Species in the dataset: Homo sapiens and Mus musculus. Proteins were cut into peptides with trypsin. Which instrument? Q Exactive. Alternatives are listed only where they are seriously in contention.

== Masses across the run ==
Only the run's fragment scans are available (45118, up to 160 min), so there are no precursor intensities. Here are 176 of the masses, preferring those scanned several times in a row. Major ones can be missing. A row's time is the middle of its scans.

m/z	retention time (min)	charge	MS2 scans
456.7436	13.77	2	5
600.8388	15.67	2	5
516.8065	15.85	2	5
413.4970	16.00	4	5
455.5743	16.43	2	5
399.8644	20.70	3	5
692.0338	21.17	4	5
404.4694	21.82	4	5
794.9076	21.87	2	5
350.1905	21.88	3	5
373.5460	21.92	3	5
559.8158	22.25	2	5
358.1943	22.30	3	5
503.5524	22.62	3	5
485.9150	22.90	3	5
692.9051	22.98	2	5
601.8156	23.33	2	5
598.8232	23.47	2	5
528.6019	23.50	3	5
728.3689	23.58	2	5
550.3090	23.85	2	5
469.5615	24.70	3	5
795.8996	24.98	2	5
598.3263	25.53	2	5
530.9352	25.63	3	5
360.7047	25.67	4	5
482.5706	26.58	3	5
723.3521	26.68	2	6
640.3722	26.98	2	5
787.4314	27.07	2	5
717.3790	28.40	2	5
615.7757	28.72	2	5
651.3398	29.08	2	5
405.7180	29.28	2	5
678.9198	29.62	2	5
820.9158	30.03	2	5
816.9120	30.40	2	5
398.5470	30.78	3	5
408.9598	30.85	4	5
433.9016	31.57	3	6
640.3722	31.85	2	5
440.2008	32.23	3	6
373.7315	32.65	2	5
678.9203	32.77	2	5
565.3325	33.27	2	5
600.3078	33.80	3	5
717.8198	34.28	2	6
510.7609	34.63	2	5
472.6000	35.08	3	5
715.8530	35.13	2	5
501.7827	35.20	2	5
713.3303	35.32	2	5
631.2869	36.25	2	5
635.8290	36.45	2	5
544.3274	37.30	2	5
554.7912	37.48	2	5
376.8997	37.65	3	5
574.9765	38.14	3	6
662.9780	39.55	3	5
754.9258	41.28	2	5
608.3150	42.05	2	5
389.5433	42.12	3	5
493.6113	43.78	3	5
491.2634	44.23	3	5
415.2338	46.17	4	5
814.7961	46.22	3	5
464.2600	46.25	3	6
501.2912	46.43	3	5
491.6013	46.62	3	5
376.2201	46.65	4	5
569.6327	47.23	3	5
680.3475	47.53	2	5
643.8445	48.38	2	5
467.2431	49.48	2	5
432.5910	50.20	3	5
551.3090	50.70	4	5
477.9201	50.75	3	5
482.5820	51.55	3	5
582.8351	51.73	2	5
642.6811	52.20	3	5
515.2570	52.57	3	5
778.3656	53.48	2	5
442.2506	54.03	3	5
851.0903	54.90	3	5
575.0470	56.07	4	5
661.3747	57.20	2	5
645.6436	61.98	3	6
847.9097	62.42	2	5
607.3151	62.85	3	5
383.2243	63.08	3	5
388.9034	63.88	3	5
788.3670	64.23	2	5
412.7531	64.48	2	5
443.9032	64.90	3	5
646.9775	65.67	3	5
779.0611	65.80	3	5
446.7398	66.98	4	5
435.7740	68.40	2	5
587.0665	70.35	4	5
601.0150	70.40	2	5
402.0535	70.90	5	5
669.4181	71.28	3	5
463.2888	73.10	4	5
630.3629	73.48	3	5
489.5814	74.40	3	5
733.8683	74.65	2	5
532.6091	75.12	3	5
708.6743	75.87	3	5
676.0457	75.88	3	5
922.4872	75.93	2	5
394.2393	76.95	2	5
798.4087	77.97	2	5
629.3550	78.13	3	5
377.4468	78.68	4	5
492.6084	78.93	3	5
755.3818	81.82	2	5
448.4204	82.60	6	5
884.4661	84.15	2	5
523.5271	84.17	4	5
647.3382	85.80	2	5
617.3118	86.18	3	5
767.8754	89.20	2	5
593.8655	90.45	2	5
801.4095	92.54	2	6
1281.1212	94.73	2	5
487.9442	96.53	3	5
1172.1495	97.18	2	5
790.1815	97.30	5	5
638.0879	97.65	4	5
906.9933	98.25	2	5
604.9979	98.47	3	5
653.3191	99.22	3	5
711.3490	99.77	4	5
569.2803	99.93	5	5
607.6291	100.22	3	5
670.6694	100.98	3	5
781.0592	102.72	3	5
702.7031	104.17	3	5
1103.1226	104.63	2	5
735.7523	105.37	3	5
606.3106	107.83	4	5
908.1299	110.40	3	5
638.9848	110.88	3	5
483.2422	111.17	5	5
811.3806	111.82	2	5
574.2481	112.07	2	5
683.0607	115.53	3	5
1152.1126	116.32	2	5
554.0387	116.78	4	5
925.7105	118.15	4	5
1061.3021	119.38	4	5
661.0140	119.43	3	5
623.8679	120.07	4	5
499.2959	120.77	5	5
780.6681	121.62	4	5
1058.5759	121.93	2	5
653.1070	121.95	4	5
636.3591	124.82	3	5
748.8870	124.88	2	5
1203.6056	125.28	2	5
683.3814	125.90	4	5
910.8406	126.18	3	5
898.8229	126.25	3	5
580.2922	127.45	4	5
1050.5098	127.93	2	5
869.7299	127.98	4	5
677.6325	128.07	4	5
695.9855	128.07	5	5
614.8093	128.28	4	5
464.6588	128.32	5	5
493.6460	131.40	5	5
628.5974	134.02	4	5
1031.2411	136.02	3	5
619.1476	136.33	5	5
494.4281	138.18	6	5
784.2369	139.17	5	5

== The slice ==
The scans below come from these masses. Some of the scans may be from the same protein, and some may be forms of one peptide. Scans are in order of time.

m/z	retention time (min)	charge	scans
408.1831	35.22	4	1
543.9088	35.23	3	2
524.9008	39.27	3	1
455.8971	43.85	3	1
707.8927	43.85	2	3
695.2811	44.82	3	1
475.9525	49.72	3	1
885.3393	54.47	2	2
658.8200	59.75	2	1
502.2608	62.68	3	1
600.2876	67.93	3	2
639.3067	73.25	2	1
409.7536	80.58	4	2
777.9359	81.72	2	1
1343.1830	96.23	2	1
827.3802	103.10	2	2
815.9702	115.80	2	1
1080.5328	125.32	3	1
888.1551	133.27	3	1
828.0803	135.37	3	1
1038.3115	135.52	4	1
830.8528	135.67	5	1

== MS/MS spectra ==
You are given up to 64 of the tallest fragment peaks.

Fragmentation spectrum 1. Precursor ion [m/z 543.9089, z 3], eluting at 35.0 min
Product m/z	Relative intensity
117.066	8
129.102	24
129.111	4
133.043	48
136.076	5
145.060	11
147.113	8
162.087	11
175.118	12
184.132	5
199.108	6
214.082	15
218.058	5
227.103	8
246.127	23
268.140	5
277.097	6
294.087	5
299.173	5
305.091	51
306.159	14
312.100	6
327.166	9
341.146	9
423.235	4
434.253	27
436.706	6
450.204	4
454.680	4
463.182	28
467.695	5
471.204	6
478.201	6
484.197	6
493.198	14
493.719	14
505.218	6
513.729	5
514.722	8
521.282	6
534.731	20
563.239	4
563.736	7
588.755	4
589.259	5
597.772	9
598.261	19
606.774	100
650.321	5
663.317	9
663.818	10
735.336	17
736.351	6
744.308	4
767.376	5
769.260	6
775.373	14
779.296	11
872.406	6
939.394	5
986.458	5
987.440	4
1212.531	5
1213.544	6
Best candidate: SGC(cam)IPENHGEDMRK (prob. 0.99)
Fragment annotation: 606.774 [y10++], 305.091 [b3], 133.043 [immonium C(cam)], 434.253 [y3], 129.102 [y1-H2O], 598.261 [y10-NH3++], 735.336 [y6], 493.719 [y8++], 145.060 [b2], 663.818 [y11++ iso1], 663.317 [y11++], 597.772 [y10-H2O++], 341.146 [internal-PEN], 147.113 [y1], 227.103 [internal-PE], 117.066 [a2], 277.097 [a3], 1213.544 [y10 iso1], 872.406 [y7], 199.108 [internal-PE-CO], 478.201 [internal-PENH], 436.706 [y7++], 986.458 [y8], 1212.531 [y10], 467.695 [b9-H2O++], 218.058 [internal-GC(cam)]

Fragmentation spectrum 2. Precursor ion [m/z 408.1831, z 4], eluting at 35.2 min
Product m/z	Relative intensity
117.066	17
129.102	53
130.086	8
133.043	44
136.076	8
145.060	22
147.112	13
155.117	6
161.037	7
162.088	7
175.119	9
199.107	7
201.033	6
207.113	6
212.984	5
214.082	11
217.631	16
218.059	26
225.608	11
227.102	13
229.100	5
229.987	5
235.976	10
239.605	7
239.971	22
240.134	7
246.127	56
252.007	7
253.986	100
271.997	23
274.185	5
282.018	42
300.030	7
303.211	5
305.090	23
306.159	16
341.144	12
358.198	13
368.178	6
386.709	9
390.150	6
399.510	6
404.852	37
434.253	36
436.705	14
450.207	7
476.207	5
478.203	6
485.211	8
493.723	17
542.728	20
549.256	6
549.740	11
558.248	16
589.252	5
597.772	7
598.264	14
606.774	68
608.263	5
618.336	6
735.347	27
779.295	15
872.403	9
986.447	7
The same neutral mass as scan 1, at another charge and at about the same time. The peaks in common include scan 1's y1, y3, y6, y7, y7++, y8, y8++ and y10++.
Best candidate: SGC(cam)IPENHGEDMRK (prob. 0.99)
Fragment annotation: 606.774 [y10++], 129.102 [y1-H2O], 133.043 [immonium C(cam)], 404.852 [y10+++], 434.253 [y3], 735.347 [y6], 305.090 [b3], 145.060 [b2], 117.066 [a2], 493.723 [y8++], 558.248 [y9++], 217.631 [y3++], 598.264 [y10-NH3++], 436.705 [y7++], 147.112 [y1], 341.144 [internal-PEN], 872.403 [y7], 130.086 [y1-NH3], 485.211 [y8-NH3++], 597.772 [y10-H2O++], 986.447 [y8], 478.203 [internal-PENH], 368.178 [y6++], 303.211 [y2]

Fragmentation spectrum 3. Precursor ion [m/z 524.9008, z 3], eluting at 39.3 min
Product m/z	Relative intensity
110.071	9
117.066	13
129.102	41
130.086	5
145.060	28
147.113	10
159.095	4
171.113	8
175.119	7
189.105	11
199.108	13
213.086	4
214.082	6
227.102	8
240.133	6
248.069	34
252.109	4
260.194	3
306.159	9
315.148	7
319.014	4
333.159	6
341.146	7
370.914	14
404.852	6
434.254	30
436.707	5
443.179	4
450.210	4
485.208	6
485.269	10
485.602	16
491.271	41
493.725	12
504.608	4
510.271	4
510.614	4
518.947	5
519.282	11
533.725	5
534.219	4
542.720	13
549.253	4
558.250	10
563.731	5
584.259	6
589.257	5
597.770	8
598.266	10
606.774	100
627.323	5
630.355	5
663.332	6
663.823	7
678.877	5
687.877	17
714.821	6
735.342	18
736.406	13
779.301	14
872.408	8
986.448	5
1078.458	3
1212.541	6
Against scan 2, the neutral mass is about 57.02 Da lighter. Recurring here: scan 2's y3, y6, y7, y7++, y8, y8++, y9++ and y10++. Moved by the same mass: scan 2's b3 to 248.069.
Best candidate: SGCIPENHGEDMRK (prob. 0.99)
Fragment annotation: 606.774 [y10++], 129.102 [y1-H2O], 248.069 [b3], 434.254 [y3], 145.060 [b2], 735.342 [y6], 199.108 [internal-PE-CO], 117.066 [a2], 493.725 [y8++], 147.113 [y1], 598.266 [y10-NH3++], 558.250 [y9++], 110.071 [immonium H], 597.770 [y10-H2O++], 872.408 [y7], 227.102 [internal-PE], 341.146 [internal-PEN], 1212.541 [y10], 714.821 [y12++], 485.208 [y8-NH3++], 986.448 [y8], 130.086 [y1-NH3], 436.707 [y7++], 252.109 [internal-NH]

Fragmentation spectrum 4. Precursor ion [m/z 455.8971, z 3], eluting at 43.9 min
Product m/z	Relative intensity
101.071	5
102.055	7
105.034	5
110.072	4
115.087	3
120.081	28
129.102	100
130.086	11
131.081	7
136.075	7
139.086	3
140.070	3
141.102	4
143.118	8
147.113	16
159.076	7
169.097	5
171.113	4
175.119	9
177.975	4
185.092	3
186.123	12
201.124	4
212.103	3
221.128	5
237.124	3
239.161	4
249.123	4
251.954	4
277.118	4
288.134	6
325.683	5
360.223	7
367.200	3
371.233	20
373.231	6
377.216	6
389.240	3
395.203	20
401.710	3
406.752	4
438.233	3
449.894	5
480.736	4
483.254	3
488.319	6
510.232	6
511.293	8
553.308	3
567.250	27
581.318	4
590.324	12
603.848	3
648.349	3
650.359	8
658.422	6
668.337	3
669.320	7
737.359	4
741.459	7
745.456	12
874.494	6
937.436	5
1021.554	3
Best candidate: QTAKAEGLGDGYR (prob. 0.99)
Fragment annotation: 567.250 [y5], 395.203 [y3], 175.119 [y1], 102.055 [immonium E], 136.075 [immonium Y], 669.320 [b7-NH3], 510.232 [y4], 101.071 [a1], 937.436 [y9], 449.894 [p-H2O+++], 737.359 [y7], 212.103 [b2-H2O], 668.337 [b7-H2O], 483.254 [b5-NH3]
Likely also present: GKGTFESGLKGGVK, charge 3, m/z 455.59; its peaks: 147.113 [y1], 186.123 [b2], 360.223 [y4], 488.319 [y5], 658.422 [y7], 745.456 [y8], 874.494 [y9]

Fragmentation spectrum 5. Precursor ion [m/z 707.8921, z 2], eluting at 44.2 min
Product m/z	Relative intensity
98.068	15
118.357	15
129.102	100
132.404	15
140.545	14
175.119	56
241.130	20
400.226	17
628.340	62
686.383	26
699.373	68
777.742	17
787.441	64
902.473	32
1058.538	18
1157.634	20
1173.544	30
Best candidate: TRLAADVGKAGAER (prob. 0.90)
Fragment annotation: 699.373 [p-NH3++], 787.441 [y8], 628.340 [b6], 175.119 [y1], 902.473 [y9], 241.130 [b2-NH3], 1157.634 [y12]

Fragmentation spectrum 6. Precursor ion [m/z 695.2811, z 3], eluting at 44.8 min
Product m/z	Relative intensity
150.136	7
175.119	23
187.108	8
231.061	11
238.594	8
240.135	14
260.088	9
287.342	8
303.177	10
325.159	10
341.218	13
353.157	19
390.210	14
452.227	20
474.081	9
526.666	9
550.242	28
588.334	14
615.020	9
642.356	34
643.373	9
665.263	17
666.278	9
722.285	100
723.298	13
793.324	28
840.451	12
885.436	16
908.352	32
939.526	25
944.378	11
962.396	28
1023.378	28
Best candidate: EKMAEGGSGDVDDAGDC(cam)SGAR (prob. 0.99)
Fragment annotation: 722.285 [y7], 908.352 [y9], 550.242 [y5], 793.324 [y8], 1023.378 [y10], 175.119 [y1], 665.263 [y6], 390.210 [y4], 240.135 [b2-H2O], 231.061 [internal-DD], 944.378 [b10-H2O], 303.177 [y3], 260.088 [internal-SGD]

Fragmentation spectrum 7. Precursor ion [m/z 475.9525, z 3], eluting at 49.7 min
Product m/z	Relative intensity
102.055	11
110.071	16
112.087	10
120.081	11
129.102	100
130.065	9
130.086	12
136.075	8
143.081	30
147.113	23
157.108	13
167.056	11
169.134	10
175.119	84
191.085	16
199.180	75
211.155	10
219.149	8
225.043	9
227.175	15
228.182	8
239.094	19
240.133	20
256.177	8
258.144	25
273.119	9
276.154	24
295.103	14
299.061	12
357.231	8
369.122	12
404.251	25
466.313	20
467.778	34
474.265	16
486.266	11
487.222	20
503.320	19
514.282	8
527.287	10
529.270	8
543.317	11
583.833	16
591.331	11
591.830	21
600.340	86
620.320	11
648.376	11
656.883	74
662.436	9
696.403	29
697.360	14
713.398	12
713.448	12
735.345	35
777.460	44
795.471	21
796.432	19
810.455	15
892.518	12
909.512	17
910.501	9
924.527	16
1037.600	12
Best candidate: ILNTRDPIVKEK (prob. 0.99)
Fragment annotation: 129.102 [y1-H2O], 600.340 [y10++], 199.180 [a2], 656.883 [y11++], 258.144 [y2-H2O], 404.251 [y3], 276.154 [y2], 147.113 [y1], 591.830 [y10-NH3++], 487.222 [internal-NTRD], 503.320 [y4], 227.175 [b2], 810.455 [b7], 130.086 [y1-NH3], 713.398 [b6], 713.448 [y6], 543.317 [y9++], 591.331 [y10-H2O++], 648.376 [y11-NH3++], 102.055 [immonium E], 112.087 [immonium R-NH3], 357.231 [y6++]
Likely also present: RVPIPVDR, charge 2, m/z 476.29; its peaks: 175.119 [y1], 256.177 [b2], 466.313 [b4], 486.266 [y4], 662.436 [b6], 696.403 [y6], 777.460 [b7], 795.471 [y7]

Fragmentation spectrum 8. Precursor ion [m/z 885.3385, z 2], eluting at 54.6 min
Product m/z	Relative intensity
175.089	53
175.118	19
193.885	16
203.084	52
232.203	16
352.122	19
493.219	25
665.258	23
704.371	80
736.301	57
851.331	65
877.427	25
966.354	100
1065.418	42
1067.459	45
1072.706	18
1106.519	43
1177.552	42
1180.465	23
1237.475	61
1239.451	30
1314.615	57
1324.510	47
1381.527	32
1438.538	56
Best candidate: MAEGGSGDVDDAGDCSGAR (prob. 0.99)
Fragment annotation: 966.354 [y10], 851.331 [y9], 1237.475 [y13], 736.301 [y8], 1438.538 [y16], 175.089 [a2], 203.084 [b2], 1324.510 [y14], 1065.418 [y11], 1381.527 [y15], 493.219 [y5], 665.258 [y7], 1180.465 [y12], 175.118 [y1]

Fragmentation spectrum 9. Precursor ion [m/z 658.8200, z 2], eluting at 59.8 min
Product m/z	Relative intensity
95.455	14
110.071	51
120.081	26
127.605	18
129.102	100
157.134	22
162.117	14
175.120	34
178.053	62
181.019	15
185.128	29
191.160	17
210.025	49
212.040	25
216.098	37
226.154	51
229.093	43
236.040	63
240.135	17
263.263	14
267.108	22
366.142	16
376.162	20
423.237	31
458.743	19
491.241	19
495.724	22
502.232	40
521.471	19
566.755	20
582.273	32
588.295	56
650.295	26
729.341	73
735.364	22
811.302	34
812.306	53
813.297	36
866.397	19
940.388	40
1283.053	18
Best candidate: LAEHMFPKSQE (prob. 0.99)
Fragment annotation: 729.341 [b6], 588.295 [y5], 110.071 [immonium H], 502.232 [y8++], 582.273 [b5], 185.128 [b2], 650.295 [p-NH3++], 120.081 [immonium F], 735.364 [y6], 157.134 [a2], 566.755 [y9++], 866.397 [y7], 491.241 [y4]

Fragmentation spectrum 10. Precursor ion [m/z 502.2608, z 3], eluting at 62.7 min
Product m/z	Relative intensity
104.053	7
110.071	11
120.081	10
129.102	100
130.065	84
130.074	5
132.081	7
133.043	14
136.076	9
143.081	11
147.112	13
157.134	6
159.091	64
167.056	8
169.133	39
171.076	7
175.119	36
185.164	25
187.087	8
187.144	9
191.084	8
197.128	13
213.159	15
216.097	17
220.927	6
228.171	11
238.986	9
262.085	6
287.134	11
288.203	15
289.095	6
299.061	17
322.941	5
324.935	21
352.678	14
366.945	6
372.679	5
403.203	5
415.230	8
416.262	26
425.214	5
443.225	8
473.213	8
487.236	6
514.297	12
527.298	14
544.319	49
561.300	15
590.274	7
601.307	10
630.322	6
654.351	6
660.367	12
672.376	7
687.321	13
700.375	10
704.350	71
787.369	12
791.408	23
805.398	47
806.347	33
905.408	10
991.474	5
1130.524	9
Best candidate: VKSGAAWTC(cam)QQLR (prob. 0.98)
Fragment annotation: 704.350 [y5], 159.091 [immonium W], 544.319 [y4], 805.398 [y6], 175.119 [y1], 416.262 [y3], 216.097 [internal-SGA], 288.203 [y2], 527.298 [y4-NH3], 352.678 [y5++], 133.043 [immonium C(cam)], 687.321 [y5-NH3], 514.297 [b6], 228.171 [b2], 287.134 [internal-SGAA], 700.375 [b7], 487.236 [y7-H2O++], 403.203 [y6++], 991.474 [y7]

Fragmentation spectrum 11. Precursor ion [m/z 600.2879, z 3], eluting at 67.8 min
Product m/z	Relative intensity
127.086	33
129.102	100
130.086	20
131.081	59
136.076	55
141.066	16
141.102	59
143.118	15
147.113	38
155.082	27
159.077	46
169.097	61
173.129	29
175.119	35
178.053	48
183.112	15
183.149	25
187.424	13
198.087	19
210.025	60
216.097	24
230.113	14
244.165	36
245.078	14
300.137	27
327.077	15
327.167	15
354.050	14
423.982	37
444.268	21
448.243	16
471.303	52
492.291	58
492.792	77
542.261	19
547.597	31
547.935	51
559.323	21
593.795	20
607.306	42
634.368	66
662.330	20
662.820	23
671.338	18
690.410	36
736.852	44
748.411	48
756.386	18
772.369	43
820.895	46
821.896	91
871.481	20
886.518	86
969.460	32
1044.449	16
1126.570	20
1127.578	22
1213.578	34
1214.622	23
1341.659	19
Best candidate: SAPAMQSSGSFNYARPK (prob. 0.99)
Fragment annotation: 129.102 [y1-H2O], 634.368 [y5], 131.081 [a2], 136.076 [immonium Y], 471.303 [y4], 547.935 [y15+++ iso1], 748.411 [y6], 159.077 [b2], 820.895 [y15++], 736.852 [y13++], 772.369 [y14++], 607.306 [y11++], 147.113 [y1], 244.165 [y2], 547.597 [y15+++], 300.137 [internal-PAM], 662.820 [y12-NH3++], 1127.578 [y10 iso1], 130.086 [y1-NH3], 662.330 [y12-H2O++], 1126.570 [y10], 1341.659 [y12], 671.338 [y12++], 141.066 [b2-H2O], 448.243 [y7++], 327.167 [b4]

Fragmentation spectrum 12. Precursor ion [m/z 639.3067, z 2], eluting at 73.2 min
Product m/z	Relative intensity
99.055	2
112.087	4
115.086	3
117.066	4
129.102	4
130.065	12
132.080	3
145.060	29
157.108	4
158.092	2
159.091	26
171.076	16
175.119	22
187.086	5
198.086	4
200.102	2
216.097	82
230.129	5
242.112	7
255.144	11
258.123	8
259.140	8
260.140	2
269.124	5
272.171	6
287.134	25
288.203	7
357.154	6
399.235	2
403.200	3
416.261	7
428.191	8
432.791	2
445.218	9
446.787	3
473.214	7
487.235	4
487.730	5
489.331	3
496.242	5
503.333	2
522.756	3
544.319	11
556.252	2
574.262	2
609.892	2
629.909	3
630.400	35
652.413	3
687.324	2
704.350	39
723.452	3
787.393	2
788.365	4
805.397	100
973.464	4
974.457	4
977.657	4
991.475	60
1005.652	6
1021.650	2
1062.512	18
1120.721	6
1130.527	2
Against scan 10, the neutral mass is about 227.16 Da lighter. The peaks in common include scan 10's y1, y2, y3, y4, y5, y6, y6++ and y7. Moved by the same mass: that scan's b6 to 287.134 (b4 here), b7 to 473.214 (b5 here).
Best candidate: SGAAWTC(cam)QQLR (prob. 0.99)
Fragment annotation: 805.397 [y6], 216.097 [b3], 991.475 [y7], 704.350 [y5], 145.060 [b2], 159.091 [immonium W], 287.134 [b4], 175.119 [y1], 1062.512 [y8], 544.319 [y4], 445.218 [a5], 259.140 [a4], 258.123 [internal-AW], 473.214 [b5], 416.261 [y3], 288.203 [y2], 230.129 [internal-AW-CO], 496.242 [y7++], 487.730 [y7-NH3++], 269.124 [b4-H2O], 157.108 [y1-H2O], 974.457 [y7-NH3], 973.464 [y7-H2O], 117.066 [a2], 198.086 [b3-H2O], 112.087 [immonium R-NH3], 487.235 [y7-H2O++], 788.365 [y6-NH3], 522.756 [y8-H2O++], 403.200 [y6++], 787.393 [y6-H2O], 200.102 [internal-GAA], 399.235 [y3-NH3], 687.324 [y5-NH3], 556.252 [b6-H2O], 158.092 [y1-NH3], 574.262 [b6]
Likely also present: RVGLKAPGIIPR, charge 2, m/z 638.91; its peaks: 272.171 [y2], 652.413 [y6], 723.452 [y7], 1005.652 [b10], 1021.650 [y10], 1120.721 [y11]

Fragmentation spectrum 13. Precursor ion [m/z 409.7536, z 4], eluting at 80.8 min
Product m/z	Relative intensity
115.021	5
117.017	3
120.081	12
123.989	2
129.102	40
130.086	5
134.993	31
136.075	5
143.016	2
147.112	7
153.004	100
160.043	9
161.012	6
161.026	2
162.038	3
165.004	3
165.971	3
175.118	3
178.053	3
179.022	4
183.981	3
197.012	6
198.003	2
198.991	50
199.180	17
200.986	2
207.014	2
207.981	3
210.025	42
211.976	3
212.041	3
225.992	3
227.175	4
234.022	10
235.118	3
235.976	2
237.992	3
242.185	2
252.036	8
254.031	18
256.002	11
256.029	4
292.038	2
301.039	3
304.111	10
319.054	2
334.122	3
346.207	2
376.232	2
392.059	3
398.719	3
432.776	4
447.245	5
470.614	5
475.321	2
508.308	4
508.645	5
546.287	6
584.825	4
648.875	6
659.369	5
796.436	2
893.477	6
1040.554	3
Best candidate: ILLKKFPHLAEAQK (prob. 0.99)
Fragment annotation: 129.102 [y1-H2O], 199.180 [a2], 120.081 [immonium F], 147.112 [y1], 546.287 [y5], 893.477 [y8], 648.875 [y11++], 130.086 [y1-NH3], 447.245 [y8++], 470.614 [y12+++], 659.369 [y6], 508.645 [y13+++ iso1], 508.308 [y13+++], 227.175 [b2], 584.825 [y10++], 398.719 [y7++], 1040.554 [y9], 346.207 [y3], 796.436 [y7]

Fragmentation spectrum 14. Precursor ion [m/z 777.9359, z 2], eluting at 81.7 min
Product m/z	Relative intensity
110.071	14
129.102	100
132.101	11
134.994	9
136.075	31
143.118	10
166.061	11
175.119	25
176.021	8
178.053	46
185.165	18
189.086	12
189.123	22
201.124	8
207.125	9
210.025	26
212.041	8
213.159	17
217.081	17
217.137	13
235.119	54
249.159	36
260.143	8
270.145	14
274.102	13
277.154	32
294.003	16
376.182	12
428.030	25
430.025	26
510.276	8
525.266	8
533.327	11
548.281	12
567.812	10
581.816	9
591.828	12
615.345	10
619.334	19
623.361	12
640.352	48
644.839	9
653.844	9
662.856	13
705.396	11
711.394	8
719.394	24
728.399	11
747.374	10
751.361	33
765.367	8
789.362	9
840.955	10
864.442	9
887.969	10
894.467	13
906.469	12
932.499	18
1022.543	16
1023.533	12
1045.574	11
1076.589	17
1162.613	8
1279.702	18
Best candidate: KFPHLAEAQKSSLV (prob. 0.99)
Fragment annotation: 640.352 [y12++], 719.394 [b13++], 619.334 [b11++], 932.499 [y9], 1279.702 [y12], 213.159 [y2-H2O], 1022.543 [b9], 110.071 [immonium H], 662.856 [b12++], 894.467 [b8], 548.281 [internal-PHLAE], 623.361 [b5], 591.828 [y11++], 1045.574 [y10], 533.327 [y5], 653.844 [b12-H2O++], 510.276 [b4]

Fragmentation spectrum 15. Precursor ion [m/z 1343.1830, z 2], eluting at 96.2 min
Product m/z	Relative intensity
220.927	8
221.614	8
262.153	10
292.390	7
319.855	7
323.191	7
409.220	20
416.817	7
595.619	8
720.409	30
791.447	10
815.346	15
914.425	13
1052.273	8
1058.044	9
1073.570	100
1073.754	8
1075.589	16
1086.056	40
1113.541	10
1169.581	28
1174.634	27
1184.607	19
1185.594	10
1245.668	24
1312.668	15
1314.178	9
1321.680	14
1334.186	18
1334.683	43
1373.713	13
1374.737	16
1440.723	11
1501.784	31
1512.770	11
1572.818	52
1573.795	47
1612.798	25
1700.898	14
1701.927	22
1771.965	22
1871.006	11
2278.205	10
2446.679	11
Best candidate: AAGVTDGNEVAKAQQATPGGAAPTIFSR (prob. 0.99)
Fragment annotation: 1073.570 [y11], 1572.818 [y16], 1334.683 [p-NH3++], 1086.056 [y22++], 1501.784 [y15], 720.409 [y6], 1174.634 [y12], 1612.798 [b17], 1245.668 [y13], 1771.965 [y18], 409.220 [y3], 1184.607 [b13], 1334.186 [p-H2O++], 815.346 [b9], 1312.668 [b14], 1700.898 [y17], 1373.713 [y14], 914.425 [b10], 1871.006 [y19], 1440.723 [b15], 1185.594 [y24-NH3++], 791.447 [y7], 1113.541 [b12], 262.153 [y2]

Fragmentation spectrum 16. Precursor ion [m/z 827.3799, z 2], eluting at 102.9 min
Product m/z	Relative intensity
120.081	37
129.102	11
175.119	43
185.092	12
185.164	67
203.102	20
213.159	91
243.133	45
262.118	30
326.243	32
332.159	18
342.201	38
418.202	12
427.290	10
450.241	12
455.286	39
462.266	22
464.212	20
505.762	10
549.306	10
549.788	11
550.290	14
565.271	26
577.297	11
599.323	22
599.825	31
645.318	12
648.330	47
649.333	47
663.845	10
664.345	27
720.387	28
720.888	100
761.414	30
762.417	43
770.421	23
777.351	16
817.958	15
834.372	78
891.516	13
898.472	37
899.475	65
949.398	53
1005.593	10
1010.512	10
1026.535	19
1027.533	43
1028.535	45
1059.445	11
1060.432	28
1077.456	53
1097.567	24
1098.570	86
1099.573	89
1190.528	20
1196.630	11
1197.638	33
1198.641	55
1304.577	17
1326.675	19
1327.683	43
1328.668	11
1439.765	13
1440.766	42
Best candidate: TTFNIQDGPDFQDR (prob. 0.99)
Fragment annotation: 834.372 [y7], 1077.456 [y9], 949.398 [y8], 175.119 [y1], 120.081 [immonium F], 1060.432 [y9-NH3], 565.271 [y4], 464.212 [b4], 203.102 [b2], 332.159 [b3-H2O], 1304.577 [y11], 777.351 [y6], 185.092 [b2-H2O], 418.202 [y3], 577.297 [b5], 1059.445 [y9-H2O]

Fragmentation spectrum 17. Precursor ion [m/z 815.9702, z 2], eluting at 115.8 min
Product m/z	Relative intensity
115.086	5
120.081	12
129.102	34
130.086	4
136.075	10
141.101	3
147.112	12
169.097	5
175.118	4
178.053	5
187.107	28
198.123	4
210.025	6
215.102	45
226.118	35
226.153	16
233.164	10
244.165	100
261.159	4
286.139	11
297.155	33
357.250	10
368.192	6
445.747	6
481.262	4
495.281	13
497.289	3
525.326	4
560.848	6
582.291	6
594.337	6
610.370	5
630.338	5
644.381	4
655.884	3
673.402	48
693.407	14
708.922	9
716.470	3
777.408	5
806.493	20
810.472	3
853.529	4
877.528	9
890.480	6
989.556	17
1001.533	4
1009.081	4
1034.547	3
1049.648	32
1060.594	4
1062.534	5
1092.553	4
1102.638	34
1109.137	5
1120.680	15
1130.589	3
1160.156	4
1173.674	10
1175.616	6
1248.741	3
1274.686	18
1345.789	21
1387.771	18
Best candidate: DVAPQAPVHFLVIPK (prob. 0.99)
Fragment annotation: 244.165 [y2], 673.402 [y12++], 215.102 [b2], 226.118 [internal-PQ], 129.102 [y1-H2O], 297.155 [internal-APQ], 1049.648 [y9], 187.107 [a2], 1345.789 [y12], 1387.771 [b13], 1274.686 [b12], 226.153 [y2-H2O], 1120.680 [y10], 693.407 [internal-PVHFLV], 120.081 [immonium F], 147.112 [y1], 286.139 [b3], 357.250 [y3], 233.164 [internal-FL-CO], 708.922 [y13++], 1175.616 [b11], 594.337 [internal-PVHFL], 582.291 [b6], 368.192 [internal-APQA], 560.848 [y10++], 630.338 [internal-PQAPVH], 1062.534 [b10], 169.097 [internal-AP], 853.529 [y7], 130.086 [y1-NH3], 198.123 [internal-PQ-CO], 525.326 [y9++], 261.159 [internal-FL], 141.101 [internal-AP-CO], 716.470 [y6], 1034.547 [a10], 497.289 [internal-VHFL], 1248.741 [y11]

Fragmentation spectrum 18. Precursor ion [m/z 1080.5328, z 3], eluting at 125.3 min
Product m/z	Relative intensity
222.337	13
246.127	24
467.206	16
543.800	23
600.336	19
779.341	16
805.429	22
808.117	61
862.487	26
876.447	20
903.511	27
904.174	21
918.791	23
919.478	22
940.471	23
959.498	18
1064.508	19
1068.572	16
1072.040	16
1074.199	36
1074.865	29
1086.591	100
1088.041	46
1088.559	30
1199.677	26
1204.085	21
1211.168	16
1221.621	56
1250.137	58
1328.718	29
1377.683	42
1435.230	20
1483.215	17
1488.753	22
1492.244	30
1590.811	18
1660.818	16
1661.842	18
Best candidate: GQAGGGGPGTGPGLGEAGSLATC(cam)ELPLAKSEWQK via the M+1 peak (prob. 0.90)
Fragment annotation: 1086.591 [y9], 1250.137 [y24++], 1221.621 [y23++], 1088.041 [y20++], 1377.683 [y27++], 1074.199 [p-H2O+++], 1328.718 [y11], 1199.677 [y10], 543.800 [y9++], 1488.753 [y12], 805.429 [y6], 876.447 [y7], 600.336 [y10++], 1064.508 [b14], 959.498 [y17++], 1483.215 [y31-NH3++], 779.341 [b11-H2O], 1068.572 [y9-H2O], 467.206 [b7-H2O], 1660.818 [y14]

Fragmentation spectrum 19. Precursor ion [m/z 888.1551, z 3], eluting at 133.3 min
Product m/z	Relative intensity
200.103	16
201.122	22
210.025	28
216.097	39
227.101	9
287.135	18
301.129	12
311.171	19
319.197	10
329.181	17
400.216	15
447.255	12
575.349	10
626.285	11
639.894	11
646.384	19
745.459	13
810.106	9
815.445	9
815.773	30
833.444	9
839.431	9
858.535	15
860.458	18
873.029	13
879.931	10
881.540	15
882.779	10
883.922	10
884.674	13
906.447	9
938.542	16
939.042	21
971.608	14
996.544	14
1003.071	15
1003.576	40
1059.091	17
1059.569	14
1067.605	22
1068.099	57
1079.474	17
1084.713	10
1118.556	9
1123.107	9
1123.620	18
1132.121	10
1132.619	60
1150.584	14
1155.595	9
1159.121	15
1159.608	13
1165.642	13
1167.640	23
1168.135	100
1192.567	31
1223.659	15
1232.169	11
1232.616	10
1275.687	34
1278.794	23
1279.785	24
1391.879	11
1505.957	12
Best candidate: ISQAEEEDQQLLGHLLLVAKQTAK (prob. 0.99)
Fragment annotation: 1278.794 [y12], 1167.640 [y21++], 201.122 [b2], 1067.605 [y19++], 939.042 [y17++ iso1], 311.171 [b3-H2O], 646.384 [y6], 1123.620 [y20-NH3++], 287.135 [internal-SQA], 1059.091 [y19-NH3++], 329.181 [b3], 938.542 [y17++], 1159.121 [y21-NH3++], 400.216 [b4], 858.535 [y8], 1003.071 [y18++], 971.608 [y9], 745.459 [y7], 447.255 [y4], 1391.879 [y13], 639.894 [y12++], 1132.121 [y20++], 1084.713 [y10], 575.349 [y5], 319.197 [y3], 1123.107 [y20-H2O++]

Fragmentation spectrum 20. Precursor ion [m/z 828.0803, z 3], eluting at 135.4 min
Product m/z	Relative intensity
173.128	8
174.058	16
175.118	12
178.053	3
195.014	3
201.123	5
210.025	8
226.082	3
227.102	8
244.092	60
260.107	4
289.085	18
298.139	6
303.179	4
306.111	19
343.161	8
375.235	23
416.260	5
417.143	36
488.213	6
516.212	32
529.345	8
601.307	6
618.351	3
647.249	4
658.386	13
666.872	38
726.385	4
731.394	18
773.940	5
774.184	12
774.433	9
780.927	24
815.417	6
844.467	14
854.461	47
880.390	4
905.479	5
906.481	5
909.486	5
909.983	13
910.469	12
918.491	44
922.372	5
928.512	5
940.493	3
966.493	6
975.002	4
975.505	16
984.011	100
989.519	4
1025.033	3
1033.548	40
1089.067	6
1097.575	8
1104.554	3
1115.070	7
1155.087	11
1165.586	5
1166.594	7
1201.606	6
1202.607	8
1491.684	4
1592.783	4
Best candidate: (ac)-MDQVMQFVEPSRQFVKDSIR (prob. 0.99)
Fragment annotation: 984.011 [y16++], 244.092 [internal-DQ], 854.461 [y14++], 918.491 [y15++], 1033.548 [y17++], 666.872 [y11++], 417.143 [b3], 516.212 [b4], 780.927 [y13++], 375.235 [y3], 289.085 [b2], 731.394 [y12++], 174.058 [b1], 975.505 [y16-NH3++], 909.983 [y15-NH3++], 175.118 [y1], 1155.087 [y19++], 343.161 [internal-DQV], 1097.575 [y18++], 227.102 [internal-EP], 173.128 [internal-SI-CO], 1089.067 [y18-NH3++], 488.213 [a4], 909.486 [y15-H2O++], 201.123 [internal-SI], 922.372 [b7], 647.249 [b5], 260.107 [internal-MQ], 975.002 [y16-H2O++], 618.351 [y5], 1025.033 [y17-NH3++]

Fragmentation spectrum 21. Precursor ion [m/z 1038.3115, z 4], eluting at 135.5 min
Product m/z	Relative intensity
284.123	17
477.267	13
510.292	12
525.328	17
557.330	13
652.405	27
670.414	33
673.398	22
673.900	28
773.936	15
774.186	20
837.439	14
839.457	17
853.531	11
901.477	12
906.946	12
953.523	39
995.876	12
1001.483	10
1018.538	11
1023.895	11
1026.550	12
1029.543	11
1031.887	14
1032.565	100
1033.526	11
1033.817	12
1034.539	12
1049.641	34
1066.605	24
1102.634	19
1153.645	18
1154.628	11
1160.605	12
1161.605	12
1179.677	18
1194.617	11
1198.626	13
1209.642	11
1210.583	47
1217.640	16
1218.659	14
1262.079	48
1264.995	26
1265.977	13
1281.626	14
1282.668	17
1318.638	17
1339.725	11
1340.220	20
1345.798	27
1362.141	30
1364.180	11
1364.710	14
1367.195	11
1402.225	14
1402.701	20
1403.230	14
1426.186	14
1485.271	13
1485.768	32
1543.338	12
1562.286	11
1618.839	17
Best candidate: ILDKSLPADILYEDQQ(deam)C(cam)LVFRDVAPQAPVHFLVIPK via the M+1 peak (prob. 0.35); else ILDKSLPADILYEDQ(deam)QC(cam)LVFRDVAPQAPVHFLVIPK via the M+1 peak (prob. 0.30); else ILDKSLPADILYEDQQC(cam)LVFRDVAPQAPVHFLVIPK via the M+2 peak (prob. 0.20)
Fragment annotation, assuming the first: 953.523 [b9], 1049.641 [y9], 670.414 [b6], 1485.768 [y25++], 673.900 [y12++ iso1], 652.405 [b6-H2O], 1345.798 [y12], 1264.995 [b33+++], 1066.605 [b10], 673.398 [y12++], 1402.701 [b24++], 1340.220 [y23++ iso1], 1153.645 [y20++], 284.123 [internal-PAD], 525.328 [y9++], 477.267 [b9++], 557.330 [b5], 1160.605 [y30+++], 510.292 [internal-PADIL], 1033.817 [p-NH3++++], 1339.725 [y23++], 1209.642 [y21-NH3++], 1367.195 [b23++], 853.531 [y7]

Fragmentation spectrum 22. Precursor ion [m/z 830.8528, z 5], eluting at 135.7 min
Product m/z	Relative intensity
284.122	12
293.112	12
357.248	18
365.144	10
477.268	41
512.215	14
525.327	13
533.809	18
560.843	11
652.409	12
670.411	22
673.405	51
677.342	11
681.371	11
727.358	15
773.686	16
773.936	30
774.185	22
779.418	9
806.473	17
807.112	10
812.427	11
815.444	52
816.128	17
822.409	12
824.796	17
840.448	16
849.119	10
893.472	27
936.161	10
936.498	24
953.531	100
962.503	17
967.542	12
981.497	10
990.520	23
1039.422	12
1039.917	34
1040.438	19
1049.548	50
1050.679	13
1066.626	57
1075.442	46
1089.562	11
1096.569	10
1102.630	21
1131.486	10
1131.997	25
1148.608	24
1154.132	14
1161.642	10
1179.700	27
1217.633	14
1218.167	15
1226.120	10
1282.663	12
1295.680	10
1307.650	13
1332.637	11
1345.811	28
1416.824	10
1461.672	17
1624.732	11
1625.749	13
Best candidate: ILDKSLPADILYEDQQC(cam)LVFRDVAPQAPVHFLVIPK via the M+2 peak (prob. 0.85); else ILDKSLPADILYEDQQ(deam)C(cam)LVFRDVAPQAPVHFLVIPK via the M+1 peak (prob. 0.05)
Fragment annotation, assuming the first: 953.531 [b9], 1066.626 [b10], 673.405 [y12++], 1049.548 [b18-H2O++], 477.268 [b9++], 1345.811 [y12], 1179.700 [b11], 936.498 [b9-NH3], 990.520 [y25+++], 670.411 [b6], 533.809 [b10++], 357.248 [y3], 525.327 [y9++], 284.122 [internal-PAD], 967.542 [y17++], 652.409 [b6-H2O], 293.112 [internal-YE], 560.843 [y10++], 936.161 [y24+++], 1416.824 [y13]

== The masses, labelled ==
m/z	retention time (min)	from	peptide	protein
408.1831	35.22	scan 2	SGC(cam)IPENHGEDMRK	PUS1
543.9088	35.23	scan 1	SGC(cam)IPENHGEDMRK	PUS1
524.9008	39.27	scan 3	SGCIPENHGEDMRK	PUS1
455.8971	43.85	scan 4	QTAKAEGLGDGYR	HINT2
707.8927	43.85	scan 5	TRLAADVGKAGAER	SLC25A5
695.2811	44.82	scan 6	EKMAEGGSGDVDDAGDC(cam)SGAR	ARMCX3
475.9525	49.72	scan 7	ILNTRDPIVKEK	ARMCX3
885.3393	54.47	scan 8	MAEGGSGDVDDAGDCSGAR	ARMCX3
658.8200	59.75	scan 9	LAEHMFPKSQE	ARMCX3
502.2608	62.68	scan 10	VKSGAAWTC(cam)QQLR	MRPL47
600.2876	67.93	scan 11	SAPAMQSSGSFNYARPK	PALLD
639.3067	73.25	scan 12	SGAAWTC(cam)QQLR	MRPL47
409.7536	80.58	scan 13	ILLKKFPHLAEAQK	MRPL47
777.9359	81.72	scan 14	KFPHLAEAQKSSLV	MRPL47
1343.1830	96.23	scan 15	AAGVTDGNEVAKAQQATPGGAAPTIFSR	HINT2
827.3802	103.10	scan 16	TTFNIQDGPDFQDR	TXN2
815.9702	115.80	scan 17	DVAPQAPVHFLVIPK	HINT2
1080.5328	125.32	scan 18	GQAGGGGPGTGPGLGEAGSLATC(cam)ELPLAKSEWQK via the M+1 peak	MSRB2
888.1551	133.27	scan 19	ISQAEEEDQQLLGHLLLVAKQTAK	HINT2
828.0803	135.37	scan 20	(ac)-MDQVMQFVEPSRQFVKDSIR	SEC61G
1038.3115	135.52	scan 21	ILDKSLPADILYEDQQ(deam)C(cam)LVFRDVAPQAPVHFLVIPK via the M+1 peak (uncertain)	HINT2
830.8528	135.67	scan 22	ILDKSLPADILYEDQQC(cam)LVFRDVAPQAPVHFLVIPK via the M+2 peak	HINT2

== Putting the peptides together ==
- Scans 4, 15, 17, 19, 21 and 22: 5 peptides of Adenosine 5'-monophosphoramidase HINT2 (HINT2, Q9BX68). These scans cover residues 31-94 and 100-132 of its 163 residues.
- Scans 6, 7, 8 and 9: 4 peptides of Armadillo repeat-containing X-linked protein 3 (ARMCX3, Q9UH62). These scans cover residues 36-56, 171-182 and 369-379 of its 379 residues.
- Scans 10, 12, 13 and 14: 4 peptides of Large ribosomal subunit protein uL29m (MRPL47, Q9HD33). These scans cover residues 79-91 and 233-250 of its 250 residues.